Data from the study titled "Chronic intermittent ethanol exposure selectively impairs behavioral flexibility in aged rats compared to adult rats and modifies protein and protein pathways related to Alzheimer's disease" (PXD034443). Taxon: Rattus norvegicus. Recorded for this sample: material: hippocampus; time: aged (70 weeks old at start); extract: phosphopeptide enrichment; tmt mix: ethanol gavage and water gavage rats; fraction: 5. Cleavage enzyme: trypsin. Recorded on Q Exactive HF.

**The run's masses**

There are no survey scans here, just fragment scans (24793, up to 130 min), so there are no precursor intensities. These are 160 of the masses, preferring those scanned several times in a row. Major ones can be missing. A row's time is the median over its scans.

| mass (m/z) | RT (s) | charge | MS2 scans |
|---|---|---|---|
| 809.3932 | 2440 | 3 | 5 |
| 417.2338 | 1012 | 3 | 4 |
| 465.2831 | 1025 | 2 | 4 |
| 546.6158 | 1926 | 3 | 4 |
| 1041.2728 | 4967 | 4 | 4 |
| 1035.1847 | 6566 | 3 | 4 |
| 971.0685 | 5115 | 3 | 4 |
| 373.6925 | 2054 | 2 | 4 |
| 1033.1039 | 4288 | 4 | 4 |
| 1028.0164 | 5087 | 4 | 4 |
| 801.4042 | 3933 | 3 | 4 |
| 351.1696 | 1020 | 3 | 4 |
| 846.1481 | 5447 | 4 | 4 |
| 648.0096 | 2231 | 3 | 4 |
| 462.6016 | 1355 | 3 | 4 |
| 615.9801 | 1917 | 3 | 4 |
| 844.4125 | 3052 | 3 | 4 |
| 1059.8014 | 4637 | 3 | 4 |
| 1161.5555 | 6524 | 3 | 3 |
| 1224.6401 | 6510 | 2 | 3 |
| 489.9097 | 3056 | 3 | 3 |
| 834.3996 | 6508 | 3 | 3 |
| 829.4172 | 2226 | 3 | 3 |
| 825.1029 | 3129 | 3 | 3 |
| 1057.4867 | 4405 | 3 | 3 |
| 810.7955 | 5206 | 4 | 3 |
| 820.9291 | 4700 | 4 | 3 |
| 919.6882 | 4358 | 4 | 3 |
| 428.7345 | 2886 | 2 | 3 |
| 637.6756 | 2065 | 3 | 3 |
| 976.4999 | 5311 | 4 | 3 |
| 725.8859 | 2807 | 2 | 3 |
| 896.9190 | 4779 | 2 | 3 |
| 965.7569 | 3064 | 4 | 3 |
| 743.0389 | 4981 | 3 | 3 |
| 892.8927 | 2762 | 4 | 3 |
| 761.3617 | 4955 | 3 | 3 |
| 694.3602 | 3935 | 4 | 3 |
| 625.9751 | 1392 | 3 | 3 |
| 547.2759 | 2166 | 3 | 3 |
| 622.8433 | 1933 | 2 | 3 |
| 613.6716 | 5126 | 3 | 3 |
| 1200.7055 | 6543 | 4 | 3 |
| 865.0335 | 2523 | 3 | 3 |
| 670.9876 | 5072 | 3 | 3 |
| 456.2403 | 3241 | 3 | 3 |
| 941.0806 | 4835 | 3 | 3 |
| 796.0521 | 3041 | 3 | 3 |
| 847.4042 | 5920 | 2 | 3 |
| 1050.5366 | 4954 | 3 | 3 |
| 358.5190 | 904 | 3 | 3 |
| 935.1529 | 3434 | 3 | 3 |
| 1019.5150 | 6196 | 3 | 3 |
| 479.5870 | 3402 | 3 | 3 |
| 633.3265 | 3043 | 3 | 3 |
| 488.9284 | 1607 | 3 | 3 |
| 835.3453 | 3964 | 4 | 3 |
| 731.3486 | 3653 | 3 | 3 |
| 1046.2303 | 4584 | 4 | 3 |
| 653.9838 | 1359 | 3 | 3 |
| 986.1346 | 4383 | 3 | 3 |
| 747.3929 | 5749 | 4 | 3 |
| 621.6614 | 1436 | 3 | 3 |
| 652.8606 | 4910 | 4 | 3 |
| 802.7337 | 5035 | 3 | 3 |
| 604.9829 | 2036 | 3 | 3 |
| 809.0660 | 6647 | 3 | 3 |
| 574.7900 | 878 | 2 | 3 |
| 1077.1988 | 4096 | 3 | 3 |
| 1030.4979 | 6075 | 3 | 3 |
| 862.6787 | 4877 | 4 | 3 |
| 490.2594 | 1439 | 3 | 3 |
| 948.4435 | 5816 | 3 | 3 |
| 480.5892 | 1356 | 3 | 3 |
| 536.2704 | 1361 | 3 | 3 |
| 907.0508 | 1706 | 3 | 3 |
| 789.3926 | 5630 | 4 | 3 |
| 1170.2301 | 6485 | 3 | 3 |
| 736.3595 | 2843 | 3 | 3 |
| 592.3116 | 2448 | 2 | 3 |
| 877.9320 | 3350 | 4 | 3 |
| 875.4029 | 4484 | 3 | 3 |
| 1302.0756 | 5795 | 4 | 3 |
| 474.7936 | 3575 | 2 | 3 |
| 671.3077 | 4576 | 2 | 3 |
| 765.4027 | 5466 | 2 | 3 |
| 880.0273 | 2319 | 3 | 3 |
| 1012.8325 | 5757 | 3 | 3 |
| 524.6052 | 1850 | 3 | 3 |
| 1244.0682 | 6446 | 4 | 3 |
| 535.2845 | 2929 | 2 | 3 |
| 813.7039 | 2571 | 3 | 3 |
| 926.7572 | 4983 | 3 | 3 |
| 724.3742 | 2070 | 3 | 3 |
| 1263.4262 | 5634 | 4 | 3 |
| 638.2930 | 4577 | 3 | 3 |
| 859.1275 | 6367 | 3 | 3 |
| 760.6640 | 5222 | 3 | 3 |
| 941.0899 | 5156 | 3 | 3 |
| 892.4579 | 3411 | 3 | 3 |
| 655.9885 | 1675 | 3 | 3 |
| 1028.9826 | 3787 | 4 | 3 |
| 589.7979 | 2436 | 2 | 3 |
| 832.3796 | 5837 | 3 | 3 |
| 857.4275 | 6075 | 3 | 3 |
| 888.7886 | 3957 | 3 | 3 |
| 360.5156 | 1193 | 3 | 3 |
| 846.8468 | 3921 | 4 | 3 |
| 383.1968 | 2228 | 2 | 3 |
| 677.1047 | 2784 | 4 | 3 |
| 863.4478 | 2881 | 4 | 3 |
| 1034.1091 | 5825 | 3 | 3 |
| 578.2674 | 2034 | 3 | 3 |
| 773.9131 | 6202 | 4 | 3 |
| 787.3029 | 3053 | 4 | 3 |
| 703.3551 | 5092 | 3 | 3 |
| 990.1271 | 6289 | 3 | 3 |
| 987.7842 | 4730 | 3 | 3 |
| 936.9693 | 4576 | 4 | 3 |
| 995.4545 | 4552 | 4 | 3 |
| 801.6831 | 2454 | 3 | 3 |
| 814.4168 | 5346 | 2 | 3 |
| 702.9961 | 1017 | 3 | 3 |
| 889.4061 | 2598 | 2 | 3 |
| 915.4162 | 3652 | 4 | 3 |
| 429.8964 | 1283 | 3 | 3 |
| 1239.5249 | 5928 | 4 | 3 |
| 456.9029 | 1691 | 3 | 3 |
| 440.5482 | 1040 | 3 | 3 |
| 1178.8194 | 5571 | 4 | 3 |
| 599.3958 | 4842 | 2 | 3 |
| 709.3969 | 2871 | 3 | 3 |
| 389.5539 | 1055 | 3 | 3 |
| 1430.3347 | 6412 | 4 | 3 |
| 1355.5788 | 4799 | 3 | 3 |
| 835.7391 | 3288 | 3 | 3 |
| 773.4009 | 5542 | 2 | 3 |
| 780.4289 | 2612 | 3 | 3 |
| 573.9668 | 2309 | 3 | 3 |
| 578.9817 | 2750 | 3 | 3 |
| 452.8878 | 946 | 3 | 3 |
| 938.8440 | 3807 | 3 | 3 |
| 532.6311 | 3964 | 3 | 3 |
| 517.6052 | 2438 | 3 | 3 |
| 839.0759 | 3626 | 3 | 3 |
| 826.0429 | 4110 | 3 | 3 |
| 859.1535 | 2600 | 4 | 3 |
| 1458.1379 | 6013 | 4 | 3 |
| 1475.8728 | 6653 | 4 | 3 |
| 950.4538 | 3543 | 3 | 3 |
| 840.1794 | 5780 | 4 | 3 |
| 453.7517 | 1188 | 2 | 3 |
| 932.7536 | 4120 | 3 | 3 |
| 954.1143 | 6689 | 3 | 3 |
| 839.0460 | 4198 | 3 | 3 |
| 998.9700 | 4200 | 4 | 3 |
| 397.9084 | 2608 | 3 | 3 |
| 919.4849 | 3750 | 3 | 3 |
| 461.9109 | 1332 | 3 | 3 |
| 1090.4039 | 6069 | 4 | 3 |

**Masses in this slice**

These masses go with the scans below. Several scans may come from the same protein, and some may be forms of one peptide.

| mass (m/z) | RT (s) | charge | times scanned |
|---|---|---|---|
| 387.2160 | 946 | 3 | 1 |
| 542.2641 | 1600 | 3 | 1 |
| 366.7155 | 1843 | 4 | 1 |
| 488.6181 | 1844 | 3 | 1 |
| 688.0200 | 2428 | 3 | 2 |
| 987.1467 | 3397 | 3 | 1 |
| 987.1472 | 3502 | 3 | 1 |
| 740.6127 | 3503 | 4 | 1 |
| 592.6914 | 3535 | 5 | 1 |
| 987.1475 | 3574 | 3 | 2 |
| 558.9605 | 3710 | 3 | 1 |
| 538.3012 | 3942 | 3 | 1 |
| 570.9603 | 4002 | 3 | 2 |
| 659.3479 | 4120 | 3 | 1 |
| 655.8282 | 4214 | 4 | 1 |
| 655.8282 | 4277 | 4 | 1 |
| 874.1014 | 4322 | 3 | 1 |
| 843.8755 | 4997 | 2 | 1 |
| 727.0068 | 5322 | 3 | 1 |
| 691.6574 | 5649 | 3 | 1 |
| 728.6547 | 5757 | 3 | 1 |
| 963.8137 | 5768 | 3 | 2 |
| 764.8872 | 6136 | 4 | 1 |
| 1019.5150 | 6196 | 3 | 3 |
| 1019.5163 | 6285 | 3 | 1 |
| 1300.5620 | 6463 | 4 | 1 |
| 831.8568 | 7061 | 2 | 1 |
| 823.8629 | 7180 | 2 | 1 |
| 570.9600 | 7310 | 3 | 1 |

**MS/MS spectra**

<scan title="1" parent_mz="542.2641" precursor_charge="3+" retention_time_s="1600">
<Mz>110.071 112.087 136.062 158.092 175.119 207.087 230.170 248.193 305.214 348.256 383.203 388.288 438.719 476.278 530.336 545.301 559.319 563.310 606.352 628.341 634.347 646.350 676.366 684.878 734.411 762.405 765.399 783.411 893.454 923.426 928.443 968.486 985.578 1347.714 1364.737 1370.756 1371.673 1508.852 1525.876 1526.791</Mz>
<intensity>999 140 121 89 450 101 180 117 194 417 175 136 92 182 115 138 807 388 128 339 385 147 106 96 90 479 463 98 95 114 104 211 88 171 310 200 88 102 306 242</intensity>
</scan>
Fragment assignments:
immonium H 110.071
immonium R-NH3 112.087
y1-NH3 158.092
y1 175.119
intact tag 305.214
y7-H3PO4++ 383.203
b2 476.278
b3-H2O 545.301
y5 559.319
b3 563.310
a4 606.352
y6-H3PO4 628.341
b4 634.347
a5 734.411
b5 762.405
y7-H3PO4 765.399
y8-H3PO4 893.454
b7-H3PO4 968.486
Candidate peptides:
1) (+304.21)-GNSAQHS(+79.97)PSSLR (confidence 99%)
From: Endonuclease/exonuclease/phosphatase family domain-containing protein 1 (Eepd1, Q5XI74)

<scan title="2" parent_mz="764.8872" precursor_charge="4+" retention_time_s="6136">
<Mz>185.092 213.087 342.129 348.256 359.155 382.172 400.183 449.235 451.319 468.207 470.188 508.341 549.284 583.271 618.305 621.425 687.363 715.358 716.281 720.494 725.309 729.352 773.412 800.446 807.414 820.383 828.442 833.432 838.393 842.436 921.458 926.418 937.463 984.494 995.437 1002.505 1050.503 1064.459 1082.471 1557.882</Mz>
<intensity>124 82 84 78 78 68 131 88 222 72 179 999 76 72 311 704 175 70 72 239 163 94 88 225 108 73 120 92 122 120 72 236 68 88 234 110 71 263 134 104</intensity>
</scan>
Fragment assignments:
internal-SP 185.092
internal-PD 213.087
internal-PDE 342.129
internal-SSPS 359.155
internal-PSSQ 400.183
y1 451.319
internal-PGTPD 468.207
internal-PDEQ 470.188
y2 508.341
b2 549.284
internal-PDEQL 583.271
b3-H3PO4 618.305
y3 621.425
b4-H3PO4 715.358
b3 716.281
y4 720.494
b5-H3PO4 828.442
b5 926.418
b6-H2O 995.437
b7-H3PO4 1002.505
b7-H2O 1082.471
y12 1557.882
Candidate peptides:
1) (+304.21)-EDS(+79.97)PLSSPSSQPGTPDEQLVLGK(+304.21) (confidence 90%)
From: Ermin (Ermn, Q5RJL0)

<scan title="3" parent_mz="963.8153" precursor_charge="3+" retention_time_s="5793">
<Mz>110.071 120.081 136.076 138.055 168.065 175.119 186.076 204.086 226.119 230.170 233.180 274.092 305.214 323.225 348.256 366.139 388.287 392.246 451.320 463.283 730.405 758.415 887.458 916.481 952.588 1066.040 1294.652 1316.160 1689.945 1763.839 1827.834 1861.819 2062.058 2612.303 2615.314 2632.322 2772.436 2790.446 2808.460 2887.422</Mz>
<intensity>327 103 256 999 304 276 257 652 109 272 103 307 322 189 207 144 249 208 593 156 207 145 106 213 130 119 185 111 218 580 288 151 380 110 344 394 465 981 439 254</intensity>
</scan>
Fragment assignments:
y1 175.119
intact tag 305.214
b1 392.246
b2 463.283
b5-H3PO4 730.405
y6 758.415
y7 887.458
y15-H3PO4++ 1066.040
y11 1689.945
y14 2062.058
Candidate peptides:
1) (+304.21)-SAPTS(+79.97)PC(+57.02)DQELK(+304.21)ELENNIR (confidence 90%)
From: Protein kinase C epsilon type (Prkce, P09216)

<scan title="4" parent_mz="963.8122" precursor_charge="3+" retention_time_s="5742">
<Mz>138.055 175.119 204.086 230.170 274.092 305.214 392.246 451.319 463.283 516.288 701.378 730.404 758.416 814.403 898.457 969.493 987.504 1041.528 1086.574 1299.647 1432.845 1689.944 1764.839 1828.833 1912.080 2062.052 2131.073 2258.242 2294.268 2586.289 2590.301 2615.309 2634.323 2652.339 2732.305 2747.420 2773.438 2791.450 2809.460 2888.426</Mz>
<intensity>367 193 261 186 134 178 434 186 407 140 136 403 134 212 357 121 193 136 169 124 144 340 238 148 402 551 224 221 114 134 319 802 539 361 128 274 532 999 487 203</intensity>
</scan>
Same precursor as scan 3. Recurring here: that scan's b1, b2, y1, y6, y11 and y14.
Fragment assignments:
y1 175.119
intact tag 305.214
b1 392.246
b2 463.283
y4 516.288
b5-H3PO4 730.404
y6 758.416
y9 1432.845
y11 1689.944
y14 2062.052
y15-H3PO4 2131.073
Candidate peptides:
1) (+304.21)-SAPTS(+79.97)PC(+57.02)DQELK(+304.21)ELENNIR (confidence 90%)
2) (+304.21)-SAPT(+79.97)SPC(+57.02)DQELK(+304.21)ELENNIR (confidence 5%)
From: Protein kinase C epsilon type (Prkce, P09216)

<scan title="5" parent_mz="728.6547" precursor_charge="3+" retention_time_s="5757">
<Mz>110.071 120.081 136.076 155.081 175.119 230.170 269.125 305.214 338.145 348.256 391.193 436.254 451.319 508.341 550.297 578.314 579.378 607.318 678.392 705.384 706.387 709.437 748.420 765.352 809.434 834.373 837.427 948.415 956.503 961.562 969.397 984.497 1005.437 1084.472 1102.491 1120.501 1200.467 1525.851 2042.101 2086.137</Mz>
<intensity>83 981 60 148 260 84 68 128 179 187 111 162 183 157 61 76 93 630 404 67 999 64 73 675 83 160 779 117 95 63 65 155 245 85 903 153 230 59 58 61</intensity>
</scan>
Fragment assignments:
immonium F 120.081
immonium Y 136.076
internal-PG 155.081
y1 175.119
internal-PGN 269.125
intact tag 305.214
y3 391.193
b1 436.254
b2 550.297
b3 607.318
a4 678.392
b4 706.387
y6 765.352
a5 809.434
y7-H3PO4 834.373
b5 837.427
y8-H3PO4 948.415
a6 956.503
b6 984.497
y9-H3PO4 1005.437
y10-H3PO4 1102.491
y10 1200.467
Candidate peptides:
1) (+304.21)-MNGVMFPGNS(+79.97)PNYTDR (confidence 99%)
From: Protein phosphatase 4, regulatory subunit 2 (Ppp4r2, D4A8H5)

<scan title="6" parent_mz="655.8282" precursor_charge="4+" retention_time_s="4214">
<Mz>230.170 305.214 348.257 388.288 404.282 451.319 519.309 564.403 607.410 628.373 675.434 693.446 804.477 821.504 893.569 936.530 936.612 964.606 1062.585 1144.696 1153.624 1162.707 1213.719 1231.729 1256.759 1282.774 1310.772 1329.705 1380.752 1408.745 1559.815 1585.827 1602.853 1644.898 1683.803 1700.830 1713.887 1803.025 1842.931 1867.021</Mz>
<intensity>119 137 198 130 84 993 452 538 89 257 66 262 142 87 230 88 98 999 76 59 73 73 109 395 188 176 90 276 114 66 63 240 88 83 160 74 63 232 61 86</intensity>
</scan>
Fragment assignments:
intact tag 305.214
y1 451.319
y2 564.403
y3-H2O 675.434
y3 693.446
y4-NH3 804.477
y4 821.504
b3-H3PO4 893.569
y5 936.530
b4-H3PO4 964.606
b4 1062.585
b6-H3PO4 1162.707
b7-H3PO4 1329.705
Candidate peptides:
1) (+304.21)-SK(+304.21)S(+79.97)APTS(+79.97)PC(+57.02)DQELK(+304.21) (confidence 55%)
2) (+304.21)-S(+79.97)K(+304.21)SAPTS(+79.97)PC(+57.02)DQELK(+304.21) (confidence 40%)
From: Protein kinase C epsilon type (Prkce, P09216)

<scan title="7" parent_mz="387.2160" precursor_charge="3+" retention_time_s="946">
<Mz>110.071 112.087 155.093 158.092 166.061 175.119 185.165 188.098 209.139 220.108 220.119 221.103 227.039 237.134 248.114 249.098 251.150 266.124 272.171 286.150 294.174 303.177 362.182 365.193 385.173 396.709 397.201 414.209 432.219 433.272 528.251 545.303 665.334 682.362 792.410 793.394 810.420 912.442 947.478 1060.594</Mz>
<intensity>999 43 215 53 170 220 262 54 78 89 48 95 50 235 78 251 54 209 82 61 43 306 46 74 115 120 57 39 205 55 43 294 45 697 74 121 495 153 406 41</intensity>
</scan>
Fragment assignments:
immonium H 110.071
immonium R-NH3 112.087
y1-NH3 158.092
y1 175.119
a2 185.165
internal-VH-CO 209.139
internal-VH 237.134
internal-HL 251.150
internal-HQ 266.124
y2-NH3 286.150
y2 303.177
internal-VHQ 365.193
y6-H2O++ 396.709
y6-NH3++ 397.201
y3-H2O 414.209
y3 432.219
y4 545.303
y5-NH3 665.334
y5 682.362
y6-H2O 792.410
y6-NH3 793.394
y6 810.420
y7 947.478
Candidate peptides:
1) IVHQHLEQR (confidence 99%)
From: Ermin (Ermn, Q5RJL0)

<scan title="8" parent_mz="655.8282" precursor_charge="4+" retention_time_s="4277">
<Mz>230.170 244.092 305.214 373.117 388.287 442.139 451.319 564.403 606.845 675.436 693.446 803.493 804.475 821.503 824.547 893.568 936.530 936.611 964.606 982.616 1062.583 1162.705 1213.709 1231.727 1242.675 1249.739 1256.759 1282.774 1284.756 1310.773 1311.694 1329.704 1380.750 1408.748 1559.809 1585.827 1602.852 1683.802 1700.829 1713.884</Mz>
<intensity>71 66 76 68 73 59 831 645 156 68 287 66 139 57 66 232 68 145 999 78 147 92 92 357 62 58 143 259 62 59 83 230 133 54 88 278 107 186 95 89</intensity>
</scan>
Fragment assignments:
internal-DQ 244.092
intact tag 305.214
internal-PC(+57.02)D 373.117
y1 451.319
y2 564.403
y3-H2O 675.436
y3 693.446
y4-H2O 803.493
y4-NH3 804.475
y4 821.503
b2 824.547
b3-H3PO4 893.568
y5 936.530
b4-H3PO4 964.606
b4 1062.583
b6-H3PO4 1162.705
b6-H2O 1242.675
b7-H3PO4 1329.704
Candidate peptides:
1) (+304.21)-SK(+304.21)S(+79.97)APTS(+79.97)PC(+57.02)DQELK(+304.21) (confidence 65%)
2) (+304.21)-SK(+304.21)SAPT(+79.97)S(+79.97)PC(+57.02)DQELK(+304.21) (confidence 15%)
3) (+304.21)-S(+79.97)K(+304.21)SAPTS(+79.97)PC(+57.02)DQELK(+304.21) (confidence 10%)
From: Protein kinase C epsilon type (Prkce, P09216)

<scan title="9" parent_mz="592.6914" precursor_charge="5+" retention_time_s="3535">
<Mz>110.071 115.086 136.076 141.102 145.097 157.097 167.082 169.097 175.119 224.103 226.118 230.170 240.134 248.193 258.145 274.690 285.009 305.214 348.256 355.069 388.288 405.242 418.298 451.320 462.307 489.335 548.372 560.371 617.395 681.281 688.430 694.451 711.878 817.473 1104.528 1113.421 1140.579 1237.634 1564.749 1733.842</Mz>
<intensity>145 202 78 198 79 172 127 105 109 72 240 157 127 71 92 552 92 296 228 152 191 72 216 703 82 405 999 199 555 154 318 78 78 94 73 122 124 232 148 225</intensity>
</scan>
Fragment assignments:
intact tag 305.214
y4++ 405.242
b1 418.298
y1 451.320
b2 489.335
b3 560.371
b4 617.395
b5 688.430
y3 694.451
b6 817.473
y7 1140.579
y8 1237.634
y12-H3PO4 1564.749
Candidate peptides:
1) (+304.21)-LAAGAESPQPASGNS(+79.97)PSEDDRSK(+304.21) (confidence 60%)
2) (+304.21)-LAAGAES(+79.97)PQPASGNSPSEDDRSK(+304.21) (confidence 30%)
3) (+304.21)-LAAGAESPQPAS(+79.97)GNSPSEDDRSK(+304.21) (confidence 10%)
From: Protein kinase C epsilon type (Prkce, P09216)

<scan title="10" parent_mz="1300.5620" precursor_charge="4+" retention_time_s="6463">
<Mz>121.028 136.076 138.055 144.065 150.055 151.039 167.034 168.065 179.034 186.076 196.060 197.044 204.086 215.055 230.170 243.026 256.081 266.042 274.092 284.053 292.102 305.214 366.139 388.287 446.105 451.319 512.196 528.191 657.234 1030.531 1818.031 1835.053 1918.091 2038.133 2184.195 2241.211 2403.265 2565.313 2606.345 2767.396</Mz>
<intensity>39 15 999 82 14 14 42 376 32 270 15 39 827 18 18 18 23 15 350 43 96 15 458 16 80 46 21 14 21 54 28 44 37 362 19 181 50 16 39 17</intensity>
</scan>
Fragment assignments: nothing assigned
Candidate peptides: not identified

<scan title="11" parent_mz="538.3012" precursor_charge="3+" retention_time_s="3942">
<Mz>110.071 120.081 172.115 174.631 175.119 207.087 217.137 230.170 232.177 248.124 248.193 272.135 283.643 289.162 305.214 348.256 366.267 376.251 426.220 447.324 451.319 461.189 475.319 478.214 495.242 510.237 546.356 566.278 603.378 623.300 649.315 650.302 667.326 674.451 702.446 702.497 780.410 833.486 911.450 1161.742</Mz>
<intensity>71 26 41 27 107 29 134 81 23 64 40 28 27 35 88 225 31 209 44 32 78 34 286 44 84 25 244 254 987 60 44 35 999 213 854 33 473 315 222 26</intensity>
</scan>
Fragment assignments:
immonium H 110.071
y1 175.119
internal-S(-18.01)H 207.087
y4++ 248.124
y2-NH3 272.135
y5++ 283.643
y2 289.162
intact tag 305.214
a1 348.256
b1 376.251
y3 426.220
a2 447.324
b2 475.319
y4-NH3 478.214
y4 495.242
b3 546.356
y5 566.278
b4 603.378
y6-H2O 649.315
y6-NH3 650.302
y6 667.326
a5 674.451
b5 702.446
y7 780.410
b6 833.486
y8 911.450
Candidate peptides:
1) (+304.21)-AVAGVMITAS(-18.01)HNR (confidence 90%)
From: RCG40012, isoform CRA_a (Pgm2l1, A6I6M0)

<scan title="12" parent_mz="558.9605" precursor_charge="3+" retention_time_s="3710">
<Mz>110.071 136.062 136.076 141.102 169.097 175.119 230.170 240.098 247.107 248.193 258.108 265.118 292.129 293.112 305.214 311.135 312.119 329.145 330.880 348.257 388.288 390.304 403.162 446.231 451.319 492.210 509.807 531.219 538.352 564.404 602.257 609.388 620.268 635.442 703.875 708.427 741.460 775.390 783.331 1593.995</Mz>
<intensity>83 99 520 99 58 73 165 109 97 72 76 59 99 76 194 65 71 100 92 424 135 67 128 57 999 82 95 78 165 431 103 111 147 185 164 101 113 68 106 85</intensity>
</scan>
Fragment assignments:
immonium Y 136.076
internal-QE-H2O 240.098
internal-QE 258.108
internal-YE-CO 265.118
b2 292.129
internal-YE 293.112
intact tag 305.214
internal-QEA-H2O 311.135
internal-QEA 329.145
b3-NH3 403.162
y1 451.319
internal-YQEA 492.210
b4-H2O 531.219
y2 564.404
b5-H2O 602.257
b5 620.268
y3 635.442
b6 783.331
Candidate peptides:
1) QYQEAYEQALK(+304.21) (confidence 99%)
From: Annexin A3 (Anxa3, P14669)

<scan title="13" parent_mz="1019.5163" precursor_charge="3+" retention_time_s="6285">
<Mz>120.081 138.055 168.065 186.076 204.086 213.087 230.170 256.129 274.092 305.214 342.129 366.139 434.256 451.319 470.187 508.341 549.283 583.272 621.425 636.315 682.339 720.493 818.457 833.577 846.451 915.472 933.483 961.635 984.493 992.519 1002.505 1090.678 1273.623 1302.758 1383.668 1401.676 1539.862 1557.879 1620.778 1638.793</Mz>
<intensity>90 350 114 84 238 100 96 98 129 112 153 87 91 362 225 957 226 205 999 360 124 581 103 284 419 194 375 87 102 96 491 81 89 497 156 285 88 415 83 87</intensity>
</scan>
Same neutral mass as scan 2, in a different charge state, but 2 min later. A modification may sit on another residue here, which would move the fragments between the two sites. The peaks in common include scan 2's b2, y1, y2, y3, y4 and y12.
Fragment assignments:
internal-PD 213.087
internal-PGT 256.129
intact tag 305.214
internal-PDE 342.129
b1 434.256
y1 451.319
internal-PDEQ 470.187
y2 508.341
b2 549.283
internal-PDEQL 583.272
y3 621.425
b3 636.315
internal-PDEQLV 682.339
y4 720.493
a5 818.457
y5 833.577
b5 846.451
b6-H2O 915.472
b6 933.483
y6 961.635
b7-H3PO4 1002.505
y7 1090.678
b10-H3PO4 1273.623
y9 1302.758
b11-H3PO4 1401.676
y12-H2O 1539.862
y12 1557.879
Candidate peptides:
1) (+304.21)-EDSPLSS(+79.97)PSSQPGTPDEQLVLGK(+304.21) (confidence 80%)
2) (+304.21)-EDSPLSSPSS(+79.97)QPGTPDEQLVLGK(+304.21) (confidence 5%)
3) (+304.21)-EDSPLSSPS(+79.97)SQPGTPDEQLVLGK(+304.21) (confidence 5%)
From: Ermin (Ermn, Q5RJL0)

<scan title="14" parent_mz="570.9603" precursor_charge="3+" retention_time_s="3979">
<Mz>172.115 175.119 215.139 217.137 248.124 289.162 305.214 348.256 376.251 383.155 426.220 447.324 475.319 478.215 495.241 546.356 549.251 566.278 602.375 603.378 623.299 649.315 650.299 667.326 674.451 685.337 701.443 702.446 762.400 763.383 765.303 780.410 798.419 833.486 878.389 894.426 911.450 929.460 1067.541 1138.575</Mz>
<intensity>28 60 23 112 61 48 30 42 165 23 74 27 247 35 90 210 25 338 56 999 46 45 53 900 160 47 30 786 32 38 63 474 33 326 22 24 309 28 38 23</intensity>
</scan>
Against scan 11, the neutral mass is about 97.98 Da heavier. Recurring here: scan 11's b2, b3, b4, b5, b6, y1, y2 and y3. Shifted by that mass: scan 11's y6 to 765.303, y7 to 878.389.
Fragment assignments:
y1 175.119
internal-IT 215.139
y4-H3PO4++ 248.124
y2 289.162
intact tag 305.214
a1 348.256
b1 376.251
y6++ 383.155
y3 426.220
a2 447.324
b2 475.319
y4-H3PO4 495.241
b3 546.356
y5-H3PO4 566.278
b4 603.378
y6-H3PO4 667.326
a5 674.451
b5 702.446
y6 765.303
y7-H3PO4 780.410
b6 833.486
y7 878.389
y8-H3PO4 911.450
y10-H3PO4 1067.541
y11-H3PO4 1138.575
Candidate peptides:
1) (+304.21)-AVAGVMITAS(+79.97)HNR (confidence 99%)
From: RCG40012, isoform CRA_a (Pgm2l1, A6I6M0)

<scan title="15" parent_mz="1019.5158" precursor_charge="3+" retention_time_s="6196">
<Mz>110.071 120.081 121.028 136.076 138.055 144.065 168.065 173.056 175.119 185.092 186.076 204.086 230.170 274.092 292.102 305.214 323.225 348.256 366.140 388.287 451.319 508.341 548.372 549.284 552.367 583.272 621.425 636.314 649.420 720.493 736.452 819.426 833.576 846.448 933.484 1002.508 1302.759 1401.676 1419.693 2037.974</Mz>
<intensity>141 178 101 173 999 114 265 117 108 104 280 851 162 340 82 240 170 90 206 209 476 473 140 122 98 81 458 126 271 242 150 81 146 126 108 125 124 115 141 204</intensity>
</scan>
Same neutral mass as scan 2, at another charge. A modification may sit on another residue here, which would move the fragments between the two sites. Shared peaks include that scan's b2, y1, y2, y3 and y4.
Fragment assignments:
intact tag 305.214
y1 451.319
y2 508.341
b2 549.284
internal-PDEQL 583.272
y3 621.425
b3 636.314
y4 720.493
y12++ 819.426
y5 833.576
b5 846.448
b6 933.484
b7-H2O 1002.508
y9 1302.759
b11-H2O 1401.676
b11 1419.693
Candidate peptides:
1) (+304.21)-EDSPLSSPSSQPGT(+79.97)PDEQLVLGK(+304.21) (confidence 90%)
2) (+304.21)-EDSPLSS(+79.97)PSSQPGTPDEQLVLGK(+304.21) (confidence 10%)
From: Ermin (Ermn, Q5RJL0)

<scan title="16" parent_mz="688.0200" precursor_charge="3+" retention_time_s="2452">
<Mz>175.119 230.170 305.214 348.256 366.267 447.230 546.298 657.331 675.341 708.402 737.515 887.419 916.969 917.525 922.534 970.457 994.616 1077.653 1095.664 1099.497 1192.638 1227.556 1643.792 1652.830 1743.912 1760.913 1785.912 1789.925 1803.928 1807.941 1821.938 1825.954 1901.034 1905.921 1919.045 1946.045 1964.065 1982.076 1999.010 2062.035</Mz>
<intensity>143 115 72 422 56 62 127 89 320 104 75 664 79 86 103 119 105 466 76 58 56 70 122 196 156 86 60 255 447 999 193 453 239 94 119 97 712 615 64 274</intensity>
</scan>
Fragment assignments:
y1 175.119
intact tag 305.214
y4 447.230
y5 546.298
y6-H2O 657.331
y6 675.341
b1 737.515
y8 887.419
y9-H3PO4 970.457
b3 994.616
b4-H3PO4 1077.653
y10-H3PO4 1099.497
y11-H3PO4 1227.556
prec 2062.035
Candidate peptides:
1) (+304.21)-K(+304.21)QET(+79.97)PDEVGSQR (confidence 99%)
From: Protein kinase C epsilon type (Prkce, P09216)

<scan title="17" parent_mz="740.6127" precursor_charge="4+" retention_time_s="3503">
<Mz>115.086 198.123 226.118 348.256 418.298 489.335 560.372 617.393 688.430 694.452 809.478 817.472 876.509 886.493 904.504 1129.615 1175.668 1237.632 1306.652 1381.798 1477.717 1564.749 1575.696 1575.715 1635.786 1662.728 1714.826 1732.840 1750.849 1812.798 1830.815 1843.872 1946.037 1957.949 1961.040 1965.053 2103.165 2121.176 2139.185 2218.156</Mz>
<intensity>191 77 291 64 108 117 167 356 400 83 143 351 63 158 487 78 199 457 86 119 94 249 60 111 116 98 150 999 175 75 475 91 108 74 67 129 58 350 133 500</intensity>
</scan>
Fragment assignments:
internal-PQ-CO 198.123
internal-PQ 226.118
b1 418.298
b2 489.335
b3 560.372
b4 617.393
b5 688.430
y3 694.452
y4 809.478
b6 817.472
a7 876.509
b7-H2O 886.493
b7 904.504
b9 1129.615
y8 1237.632
y9-H3PO4 1306.652
y11-H3PO4 1477.717
y12-H3PO4 1564.749
y11 1575.696
y13-H3PO4 1635.786
y12 1662.728
y14-H3PO4 1732.840
y14-H2O 1812.798
y14 1830.815
y16-H3PO4 1957.949
Candidate peptides:
1) (+304.21)-LAAGAESPQPASGNS(+79.97)PSEDDRSK(+304.21) (confidence 98%)
From: Protein kinase C epsilon type (Prkce, P09216)

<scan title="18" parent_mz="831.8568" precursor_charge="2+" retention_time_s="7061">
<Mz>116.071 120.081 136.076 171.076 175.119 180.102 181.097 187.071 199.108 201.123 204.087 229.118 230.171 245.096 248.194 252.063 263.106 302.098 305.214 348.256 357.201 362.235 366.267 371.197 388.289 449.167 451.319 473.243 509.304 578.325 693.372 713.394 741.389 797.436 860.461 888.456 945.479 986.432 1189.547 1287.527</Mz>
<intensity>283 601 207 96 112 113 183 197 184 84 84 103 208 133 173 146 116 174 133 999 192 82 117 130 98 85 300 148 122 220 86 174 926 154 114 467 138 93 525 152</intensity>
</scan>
Fragment assignments:
y1 116.071
immonium F 120.081
immonium Y 136.076
internal-GE 187.071
y2-CH4SO 199.108
internal-DL-CO 201.123
internal-DL 229.118
y2-H2O 245.096
y2 263.106
internal-GED 302.098
intact tag 305.214
b1 362.235
internal-FGED 449.167
b2 509.304
b3-H3PO4 578.325
b4-H3PO4 741.389
b5-H3PO4 888.456
b6-H3PO4 945.479
b5 986.432
b8-H3PO4 1189.547
b8 1287.527
Candidate peptides:
1) (+304.21)-GFS(+79.97)YFGEDLM(+15.99)P (confidence 99%)
From: Protein kinase C epsilon type (Prkce, P09216)

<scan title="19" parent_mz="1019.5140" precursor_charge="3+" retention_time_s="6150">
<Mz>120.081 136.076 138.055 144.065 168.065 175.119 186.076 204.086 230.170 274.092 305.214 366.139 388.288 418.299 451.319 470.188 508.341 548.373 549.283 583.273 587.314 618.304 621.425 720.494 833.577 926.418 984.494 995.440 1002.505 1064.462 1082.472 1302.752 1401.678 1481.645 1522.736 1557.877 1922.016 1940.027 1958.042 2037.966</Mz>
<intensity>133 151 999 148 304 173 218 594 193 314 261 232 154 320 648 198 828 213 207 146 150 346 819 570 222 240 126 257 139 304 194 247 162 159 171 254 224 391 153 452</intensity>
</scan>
Same neutral mass as scan 2, at another charge and at about the same time. Shared peaks include scan 2's b2, b5, y1, y2, y3, y4 and y12.
Fragment assignments:
intact tag 305.214
y1 451.319
internal-PDEQ 470.188
y2 508.341
b2 549.283
internal-PDEQL 583.273
b3-H3PO4 618.304
y3 621.425
y4 720.494
y5 833.577
b5 926.418
b6-H2O 995.440
b7-H3PO4 1002.505
b7-H2O 1082.472
y9 1302.752
b11-H3PO4 1401.678
b11-H2O 1481.645
y12 1557.877
y16-NH3 1940.027
Candidate peptides:
1) (+304.21)-EDS(+79.97)PLSSPSSQPGTPDEQLVLGK(+304.21) (confidence 99%)
From: Ermin (Ermn, Q5RJL0)

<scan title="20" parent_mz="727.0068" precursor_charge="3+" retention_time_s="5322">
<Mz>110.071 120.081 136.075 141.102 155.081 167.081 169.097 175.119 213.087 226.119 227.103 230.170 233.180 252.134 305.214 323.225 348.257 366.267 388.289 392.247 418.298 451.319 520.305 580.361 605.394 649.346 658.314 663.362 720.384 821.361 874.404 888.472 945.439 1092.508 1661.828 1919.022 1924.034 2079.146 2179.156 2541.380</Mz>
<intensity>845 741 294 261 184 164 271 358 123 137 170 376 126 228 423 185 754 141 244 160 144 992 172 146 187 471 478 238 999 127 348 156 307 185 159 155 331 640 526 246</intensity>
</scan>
Fragment assignments:
immonium F 120.081
y1 175.119
intact tag 305.214
b1 392.247
b2 520.305
b3 649.346
y5 658.314
b4 720.384
y7-H3PO4 874.404
b6 888.472
y8-H3PO4 945.439
y9-H3PO4 1092.508
Candidate peptides:
1) (+304.21)-SQEAPATFAFS(+79.97)PEEQR (confidence 99%)
From: hyaluronoglucosaminidase (Cemip2, A0A0G2JZA7)

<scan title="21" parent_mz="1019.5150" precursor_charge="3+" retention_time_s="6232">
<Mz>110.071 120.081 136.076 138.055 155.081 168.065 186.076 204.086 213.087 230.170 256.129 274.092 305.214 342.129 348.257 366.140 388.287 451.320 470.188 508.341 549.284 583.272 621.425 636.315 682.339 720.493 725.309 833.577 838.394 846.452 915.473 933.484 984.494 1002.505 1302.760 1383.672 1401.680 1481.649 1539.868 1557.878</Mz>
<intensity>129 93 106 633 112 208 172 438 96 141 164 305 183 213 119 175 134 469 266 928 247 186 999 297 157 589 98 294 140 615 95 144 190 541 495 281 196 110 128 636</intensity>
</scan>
Same precursor as scan 15. A modification may sit on another residue here, which would move the fragments between the two sites. The peaks in common include scan 15's b5, b6, y1, y2, y3, y4, y5 and y9.
Fragment assignments:
internal-PG 155.081
internal-PD 213.087
internal-PGT 256.129
intact tag 305.214
internal-PDE 342.129
y1 451.320
internal-PDEQ 470.188
y2 508.341
b2 549.284
internal-PDEQL 583.272
y3 621.425
b3 636.315
internal-PDEQLV 682.339
y4 720.493
y5 833.577
b5 846.452
b6-H2O 915.473
b6 933.484
b7-H3PO4 1002.505
y9 1302.760
b11-H3PO4 1401.680
b11-H2O 1481.649
y12-H2O 1539.868
y12 1557.878
Candidate peptides:
1) (+304.21)-EDSPLSS(+79.97)PSSQPGTPDEQLVLGK(+304.21) (confidence 90%)
From: Ermin (Ermn, Q5RJL0)

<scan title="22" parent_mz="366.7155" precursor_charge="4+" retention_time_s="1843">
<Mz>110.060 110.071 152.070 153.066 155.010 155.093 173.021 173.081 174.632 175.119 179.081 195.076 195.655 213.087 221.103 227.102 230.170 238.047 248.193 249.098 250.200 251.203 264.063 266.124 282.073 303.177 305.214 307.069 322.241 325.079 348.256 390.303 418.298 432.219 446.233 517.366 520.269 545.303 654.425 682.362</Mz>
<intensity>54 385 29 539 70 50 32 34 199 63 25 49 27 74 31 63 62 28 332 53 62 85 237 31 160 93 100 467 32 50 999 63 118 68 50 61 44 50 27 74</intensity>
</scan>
Relative to scan 7, the neutral mass is about 304.21 Da heavier. Shared peaks include scan 7's y1, y2, y3, y4 and y5.
Fragment assignments:
immonium H 110.071
y1 175.119
y2 303.177
intact tag 305.214
a1 390.303
b1 418.298
y3 432.219
b2 517.366
y4 545.303
b3 654.425
y5 682.362
Candidate peptides:
1) (+304.21)-IVHQHLEQR (confidence 99%)
From: Ermin (Ermn, Q5RJL0)

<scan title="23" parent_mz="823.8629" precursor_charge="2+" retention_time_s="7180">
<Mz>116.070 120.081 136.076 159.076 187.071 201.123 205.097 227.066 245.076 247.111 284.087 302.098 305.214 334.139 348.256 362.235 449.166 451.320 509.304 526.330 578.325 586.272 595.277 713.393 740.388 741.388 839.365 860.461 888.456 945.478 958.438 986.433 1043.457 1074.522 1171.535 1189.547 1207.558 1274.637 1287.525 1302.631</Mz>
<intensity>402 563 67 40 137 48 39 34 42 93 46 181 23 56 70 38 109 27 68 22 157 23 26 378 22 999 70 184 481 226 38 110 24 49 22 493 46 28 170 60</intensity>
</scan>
Against scan 18, this peptide measures about 15.99 Da lighter. Recurring here: that scan's b1, b2, b5, b8 and y1. Shifted by that mass: that scan's y2 to 247.111.
Fragment assignments:
y1 116.070
immonium F 120.081
immonium Y 136.076
internal-GE-CO 159.076
internal-GE 187.071
internal-FG 205.097
internal-ED-H2O 227.066
internal-ED 245.076
y2 247.111
internal-GED-H2O 284.087
internal-GED 302.098
intact tag 305.214
internal-FGE 334.139
b1 362.235
internal-FGED 449.166
b2 509.304
b3-H3PO4 578.325
b4-H3PO4 741.388
b4 839.365
b5-H3PO4 888.456
b6-H3PO4 945.478
a5 958.438
b5 986.433
b6 1043.457
b7-H3PO4 1074.522
b8-H3PO4 1189.547
b8 1287.525
b9-H3PO4 1302.631
Candidate peptides:
1) (+304.21)-GFS(+79.97)YFGEDLMP (confidence 99%)
From: Protein kinase C epsilon type (Prkce, P09216)

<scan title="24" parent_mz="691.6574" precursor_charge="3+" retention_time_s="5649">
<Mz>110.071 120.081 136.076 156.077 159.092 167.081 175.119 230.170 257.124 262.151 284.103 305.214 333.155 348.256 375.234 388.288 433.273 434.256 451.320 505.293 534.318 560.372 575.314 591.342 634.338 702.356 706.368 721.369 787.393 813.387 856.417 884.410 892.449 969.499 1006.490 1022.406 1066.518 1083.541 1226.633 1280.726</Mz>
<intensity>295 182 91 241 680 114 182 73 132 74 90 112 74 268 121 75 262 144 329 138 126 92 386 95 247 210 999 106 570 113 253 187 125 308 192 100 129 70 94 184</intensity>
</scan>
Fragment assignments:
immonium W 159.092
y1 175.119
y2 262.151
intact tag 305.214
y3 375.234
b1 433.273
b2 534.318
y5 575.314
b3 591.342
b4 706.368
y7 787.393
y8-H3PO4 856.417
b5 892.449
y9-H3PO4 969.499
b6 1006.490
y10-H3PO4 1083.541
Candidate peptides:
1) (+304.21)-QTGDWNLS(+79.97)PDAELSR (confidence 99%)
From: D-aspartate oxidase (Ddo, D3ZDM7)

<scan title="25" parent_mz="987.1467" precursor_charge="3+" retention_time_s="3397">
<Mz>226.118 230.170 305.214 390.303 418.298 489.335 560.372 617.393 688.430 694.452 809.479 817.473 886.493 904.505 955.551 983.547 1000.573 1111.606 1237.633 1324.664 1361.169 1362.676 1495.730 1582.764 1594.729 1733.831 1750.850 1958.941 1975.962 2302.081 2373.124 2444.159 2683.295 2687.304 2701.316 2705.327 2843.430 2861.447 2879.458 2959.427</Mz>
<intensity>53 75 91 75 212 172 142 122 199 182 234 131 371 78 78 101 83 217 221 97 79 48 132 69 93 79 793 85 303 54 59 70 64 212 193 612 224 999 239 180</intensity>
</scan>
Same neutral mass as scan 17, at another charge, but 2 min earlier. A modification may sit on another residue here, which would move the fragments between the two sites. The peaks in common include that scan's b2, b3, b4, b5, b6, y3, y4 and y8.
Fragment assignments:
internal-PQ 226.118
intact tag 305.214
a1 390.303
b1 418.298
b2 489.335
b3 560.372
b4 617.393
b5 688.430
y3 694.452
y4 809.479
b6 817.473
b7-H3PO4 886.493
b8-H3PO4 983.547
b9-H3PO4 1111.606
y8 1237.633
y9 1324.664
y11 1495.730
y12 1582.764
y14-NH3 1733.831
y14 1750.850
y16-NH3 1958.941
y16 1975.962
y20-H3PO4 2302.081
y21-H3PO4 2373.124
y22-H3PO4 2444.159
prec 2959.427
Candidate peptides:
1) (+304.21)-LAAGAES(+79.97)PQPASGNSPSEDDRSK(+304.21) (confidence 99%)
From: Protein kinase C epsilon type (Prkce, P09216)

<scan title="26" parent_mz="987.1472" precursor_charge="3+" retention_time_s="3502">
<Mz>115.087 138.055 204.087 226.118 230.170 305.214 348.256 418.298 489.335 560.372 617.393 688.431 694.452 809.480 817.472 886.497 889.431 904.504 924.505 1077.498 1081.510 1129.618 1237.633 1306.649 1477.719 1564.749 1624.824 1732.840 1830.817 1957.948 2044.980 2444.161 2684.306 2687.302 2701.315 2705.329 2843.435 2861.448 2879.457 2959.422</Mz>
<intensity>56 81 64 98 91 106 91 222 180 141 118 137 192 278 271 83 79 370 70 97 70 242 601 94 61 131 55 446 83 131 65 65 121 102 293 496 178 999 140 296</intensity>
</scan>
The same precursor as scan 25, but 2 min later. A modification may sit on another residue here, which would move the fragments between the two sites. The peaks in common include that scan's b2, b3, b4, b5, b6, y3, y4 and y8.
Fragment assignments:
internal-PQ 226.118
intact tag 305.214
b1 418.298
b2 489.335
b3 560.372
b4 617.393
b5 688.431
y3 694.452
y4 809.480
b6 817.472
b7-H2O 886.497
b7 904.504
y5 924.505
b9 1129.618
y8 1237.633
y9-H3PO4 1306.649
y11-H3PO4 1477.719
y12-H3PO4 1564.749
b15-H3PO4 1624.824
y14-H3PO4 1732.840
y14 1830.817
y16-H3PO4 1957.948
y17-H3PO4 2044.980
y22-H3PO4 2444.161
prec 2959.422
Candidate peptides:
1) (+304.21)-LAAGAESPQPASGNS(+79.97)PSEDDRSK(+304.21) (confidence 98%)
From: Protein kinase C epsilon type (Prkce, P09216)

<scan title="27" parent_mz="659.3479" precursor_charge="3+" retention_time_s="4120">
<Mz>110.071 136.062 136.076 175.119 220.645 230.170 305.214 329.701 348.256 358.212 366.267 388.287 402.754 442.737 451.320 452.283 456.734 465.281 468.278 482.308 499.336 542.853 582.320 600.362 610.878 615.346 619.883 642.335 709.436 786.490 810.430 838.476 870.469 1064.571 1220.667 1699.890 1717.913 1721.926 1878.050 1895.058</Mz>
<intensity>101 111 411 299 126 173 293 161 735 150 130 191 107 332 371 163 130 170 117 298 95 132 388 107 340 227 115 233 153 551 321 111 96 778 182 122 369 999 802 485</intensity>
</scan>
Fragment assignments:
y1 175.119
intact tag 305.214
b3-H3PO4++ 329.701
b4-H3PO4++ 358.212
b5++ 456.734
y4-NH3 465.281
y4 482.308
y10++ 582.320
b9-H3PO4++ 642.335
y6 709.436
y7 838.476
y9 1064.571
y11 1220.667
Candidate peptides:
1) (+304.21)-RQS(+79.97)GVPEENLPPIR (confidence 99%)
From: RNA polymerase II-associated protein 3 (Rpap3, Q68FQ7)

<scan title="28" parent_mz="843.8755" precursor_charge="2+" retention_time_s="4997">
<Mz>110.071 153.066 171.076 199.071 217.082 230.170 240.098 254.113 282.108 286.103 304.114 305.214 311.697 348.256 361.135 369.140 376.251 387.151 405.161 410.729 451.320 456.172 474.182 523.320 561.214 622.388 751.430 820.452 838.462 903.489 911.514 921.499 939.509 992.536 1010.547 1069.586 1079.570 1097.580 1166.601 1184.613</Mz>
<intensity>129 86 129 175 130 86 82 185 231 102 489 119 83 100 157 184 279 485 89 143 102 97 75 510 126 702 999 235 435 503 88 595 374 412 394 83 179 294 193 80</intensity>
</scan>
Fragment assignments:
y2-H2O 217.082
y3-H3PO4 304.114
intact tag 305.214
a1 348.256
b1 376.251
y4-H3PO4 405.161
b2 523.320
b3 622.388
b4 751.430
b5-H2O 820.452
b5 838.462
a6 911.514
b6-H2O 921.499
b6 939.509
b7-H2O 992.536
b7 1010.547
a8 1069.586
b8-H2O 1079.570
b8 1097.580
b9-H2O 1166.601
b9 1184.613
Candidate peptides:
1) (+304.21)-AFVESTASSTS(+79.97)ES (confidence 80%)
2) (+304.21)-AFVESTASST(+79.97)SES (confidence 10%)
3) (+304.21)-AFVESTASSTSES(+79.97) (confidence 5%)
From: Regulator of G-protein signaling 17 (Predicted), isoform CRA_a (Rgs17, A6KIP2)

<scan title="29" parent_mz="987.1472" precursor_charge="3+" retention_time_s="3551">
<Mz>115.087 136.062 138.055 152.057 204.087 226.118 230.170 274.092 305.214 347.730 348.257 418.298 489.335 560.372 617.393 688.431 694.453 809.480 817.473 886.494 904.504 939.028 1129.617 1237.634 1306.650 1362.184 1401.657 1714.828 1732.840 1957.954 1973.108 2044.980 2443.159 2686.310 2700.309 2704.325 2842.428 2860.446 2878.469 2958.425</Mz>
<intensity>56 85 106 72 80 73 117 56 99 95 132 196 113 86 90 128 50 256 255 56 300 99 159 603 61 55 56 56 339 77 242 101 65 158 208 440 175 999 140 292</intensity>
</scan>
The same precursor as scan 26. The peaks in common include that scan's b4, b5, b6, b7, b9, y3, y4 and y8.
Fragment assignments:
internal-PQ 226.118
intact tag 305.214
y3++ 347.730
b1 418.298
b2 489.335
b3 560.372
b4 617.393
b5 688.431
y3 694.453
y4 809.480
b6 817.473
b7-H2O 886.494
b7 904.504
b9 1129.617
y8 1237.634
y9-H3PO4 1306.650
y14-H3PO4 1732.840
y16-H3PO4 1957.954
y17-H3PO4 2044.980
Candidate peptides:
1) (+304.21)-LAAGAESPQPASGNS(+79.97)PSEDDRSK(+304.21) (confidence 95%)
From: Protein kinase C epsilon type (Prkce, P09216)

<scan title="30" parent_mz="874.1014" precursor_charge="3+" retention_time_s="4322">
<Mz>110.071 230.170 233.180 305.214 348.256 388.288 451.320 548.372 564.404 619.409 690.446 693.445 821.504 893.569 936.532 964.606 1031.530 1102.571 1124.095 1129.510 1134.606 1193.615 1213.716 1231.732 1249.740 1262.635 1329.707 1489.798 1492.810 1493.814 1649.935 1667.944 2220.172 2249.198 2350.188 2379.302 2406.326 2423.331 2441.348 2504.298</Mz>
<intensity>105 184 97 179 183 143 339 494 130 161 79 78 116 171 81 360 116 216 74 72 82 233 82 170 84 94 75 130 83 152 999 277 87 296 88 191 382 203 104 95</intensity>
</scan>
Fragment assignments:
intact tag 305.214
y1 451.320
y2 564.404
y3 693.445
y4 821.504
b3-H3PO4 893.569
y5 936.532
b4-H3PO4 964.606
y7 1193.615
y8-H3PO4 1262.635
b7-H3PO4 1329.707
Candidate peptides:
1) (+304.21)-SK(+304.21)S(+79.97)APTS(+79.97)PC(+57.02)DQELK(+304.21) (confidence 60%)
2) (+304.21)-S(+79.97)K(+304.21)SAPTS(+79.97)PC(+57.02)DQELK(+304.21) (confidence 25%)
3) (+304.21)-SK(+304.21)SAPT(+79.97)S(+79.97)PC(+57.02)DQELK(+304.21) (confidence 10%)
From: Protein kinase C epsilon type (Prkce, P09216)

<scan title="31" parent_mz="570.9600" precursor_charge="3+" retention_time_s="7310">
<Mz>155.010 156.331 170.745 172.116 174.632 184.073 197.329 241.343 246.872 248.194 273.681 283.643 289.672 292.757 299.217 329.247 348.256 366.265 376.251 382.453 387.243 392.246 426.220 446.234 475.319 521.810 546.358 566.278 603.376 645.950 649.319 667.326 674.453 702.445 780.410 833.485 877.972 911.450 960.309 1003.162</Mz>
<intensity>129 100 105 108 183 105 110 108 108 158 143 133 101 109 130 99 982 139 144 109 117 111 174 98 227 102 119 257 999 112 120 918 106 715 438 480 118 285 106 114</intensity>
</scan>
The same precursor as scan 14, but 56 min later. Shared peaks include that scan's b1, b2, b3, b4, b5, b6 and y3.
Fragment assignments:
y5-H3PO4++ 283.643
a1 348.256
b1 376.251
y3 426.220
b2 475.319
b3 546.358
y5-H3PO4 566.278
b4 603.376
y6-H3PO4 667.326
a5 674.453
b5 702.445
y7-H3PO4 780.410
b6 833.485
y8-H3PO4 911.450
Candidate peptides:
1) (+304.21)-AVAGVMITAS(+79.97)HNR (confidence 99%)
From: RCG40012, isoform CRA_a (Pgm2l1, A6I6M0)

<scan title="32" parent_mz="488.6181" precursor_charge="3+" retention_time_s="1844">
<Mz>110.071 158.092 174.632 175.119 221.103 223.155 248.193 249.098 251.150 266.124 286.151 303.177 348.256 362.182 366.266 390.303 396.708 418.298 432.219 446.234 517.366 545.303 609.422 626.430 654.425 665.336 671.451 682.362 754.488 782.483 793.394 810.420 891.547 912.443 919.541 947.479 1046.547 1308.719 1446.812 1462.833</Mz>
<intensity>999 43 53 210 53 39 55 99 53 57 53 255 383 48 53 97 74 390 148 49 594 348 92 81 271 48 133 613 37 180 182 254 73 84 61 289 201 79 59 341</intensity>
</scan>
Same neutral mass as scan 22, at another charge and at about the same time. Recurring here: that scan's b1, b2, b3, y1, y2, y3, y4 and y5.
Fragment assignments:
immonium H 110.071
y1-NH3 158.092
y1 175.119
internal-HL-CO 223.155
internal-HL 251.150
internal-HQ 266.124
y2-NH3 286.151
y2 303.177
a1 390.303
y6-H2O++ 396.708
b1 418.298
y3 432.219
b2 517.366
y4 545.303
a3 626.430
b3 654.425
y5-NH3 665.336
y5 682.362
a4 754.488
b4 782.483
y6-NH3 793.394
y6 810.420
a5 891.547
b5 919.541
y7 947.479
y8 1046.547
Candidate peptides:
1) (+304.21)-IVHQHLEQR (confidence 99%)
From: Ermin (Ermn, Q5RJL0)

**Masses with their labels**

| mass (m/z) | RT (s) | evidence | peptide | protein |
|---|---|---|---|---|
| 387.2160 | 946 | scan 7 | IVHQHLEQR | Ermn |
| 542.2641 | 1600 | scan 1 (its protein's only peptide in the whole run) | (+304.21)-GNSAQHS(+79.97)PSSLR | Eepd1 (rests on one peptide) |
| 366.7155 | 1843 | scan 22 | (+304.21)-IVHQHLEQR | Ermn |
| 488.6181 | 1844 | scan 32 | (+304.21)-IVHQHLEQR | Ermn |
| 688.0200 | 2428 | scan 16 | (+304.21)-K(+304.21)QET(+79.97)PDEVGSQR | Prkce |
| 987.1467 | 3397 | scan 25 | (+304.21)-LAAGAES(+79.97)PQPASGNSPSEDDRSK(+304.21) | Prkce |
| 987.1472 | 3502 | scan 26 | (+304.21)-LAAGAESPQPASGNS(+79.97)PSEDDRSK(+304.21) | Prkce |
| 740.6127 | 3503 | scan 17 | (+304.21)-LAAGAESPQPASGNS(+79.97)PSEDDRSK(+304.21) | Prkce |
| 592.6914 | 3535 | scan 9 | (+304.21)-LAAGAESPQPASGNS(+79.97)PSEDDRSK(+304.21) (site uncertain) | Prkce |
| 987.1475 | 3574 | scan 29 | (+304.21)-LAAGAESPQPASGNS(+79.97)PSEDDRSK(+304.21) | Prkce |
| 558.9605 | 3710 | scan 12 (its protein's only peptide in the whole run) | QYQEAYEQALK(+304.21) | Anxa3 (rests on one peptide) |
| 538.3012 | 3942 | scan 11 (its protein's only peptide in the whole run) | (+304.21)-AVAGVMITAS(-18.01)HNR | Pgm2l1 (rests on one peptide) |
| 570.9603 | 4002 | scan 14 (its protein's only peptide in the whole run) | (+304.21)-AVAGVMITAS(+79.97)HNR | Pgm2l1 (rests on one peptide) |
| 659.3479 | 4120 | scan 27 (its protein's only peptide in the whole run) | (+304.21)-RQS(+79.97)GVPEENLPPIR | Rpap3 (rests on one peptide) |
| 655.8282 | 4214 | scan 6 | (+304.21)-SK(+304.21)S(+79.97)APTS(+79.97)PC(+57.02)DQELK(+304.21) (site uncertain) | Prkce |
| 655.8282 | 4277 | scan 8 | (+304.21)-SK(+304.21)S(+79.97)APTS(+79.97)PC(+57.02)DQELK(+304.21) (site uncertain) | Prkce |
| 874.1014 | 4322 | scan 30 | (+304.21)-SK(+304.21)S(+79.97)APTS(+79.97)PC(+57.02)DQELK(+304.21) (site uncertain) | Prkce |
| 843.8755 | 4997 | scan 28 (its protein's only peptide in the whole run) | (+304.21)-AFVESTASSTS(+79.97)ES (site uncertain) | Rgs17 (rests on one peptide) |
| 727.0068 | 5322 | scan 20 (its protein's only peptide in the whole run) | (+304.21)-SQEAPATFAFS(+79.97)PEEQR | Cemip2 (rests on one peptide) |
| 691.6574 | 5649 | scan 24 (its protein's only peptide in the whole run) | (+304.21)-QTGDWNLS(+79.97)PDAELSR | Ddo (rests on one peptide) |
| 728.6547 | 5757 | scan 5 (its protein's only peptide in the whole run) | (+304.21)-MNGVMFPGNS(+79.97)PNYTDR | Ppp4r2 (rests on one peptide) |
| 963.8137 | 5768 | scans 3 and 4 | (+304.21)-SAPTS(+79.97)PC(+57.02)DQELK(+304.21)ELENNIR (site uncertain) | Prkce |
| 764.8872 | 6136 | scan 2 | (+304.21)-EDS(+79.97)PLSSPSSQPGTPDEQLVLGK(+304.21) | Ermn |
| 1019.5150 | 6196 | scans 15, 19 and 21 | (+304.21)-EDS(+79.97)PLSSPSSQPGTPDEQLVLGK(+304.21) | Ermn |
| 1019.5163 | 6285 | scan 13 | (+304.21)-EDSPLSS(+79.97)PSSQPGTPDEQLVLGK(+304.21) (site uncertain) | Ermn |
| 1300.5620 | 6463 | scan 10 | not assigned | - |
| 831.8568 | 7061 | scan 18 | (+304.21)-GFS(+79.97)YFGEDLM(+15.99)P | Prkce |
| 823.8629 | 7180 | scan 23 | (+304.21)-GFS(+79.97)YFGEDLMP | Prkce |
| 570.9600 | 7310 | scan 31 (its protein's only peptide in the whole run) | (+304.21)-AVAGVMITAS(+79.97)HNR | Pgm2l1 (rests on one peptide) |

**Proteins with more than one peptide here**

- Scans 2, 7, 13, 15, 19, 21, 22 and 32: 2 peptides of Ermin (Ermn, Q5RJL0). These scans cover residues 133-141 and 222-244 of its 282 residues.
- Scans 3, 4, 6, 8, 9, 16, 17, 18, 23, 25, 26, 29 and 30: 5 peptides of Protein kinase C epsilon type (Prkce, P09216). These scans cover residues 225-236, 323-364 and 727-737 of its 737 residues.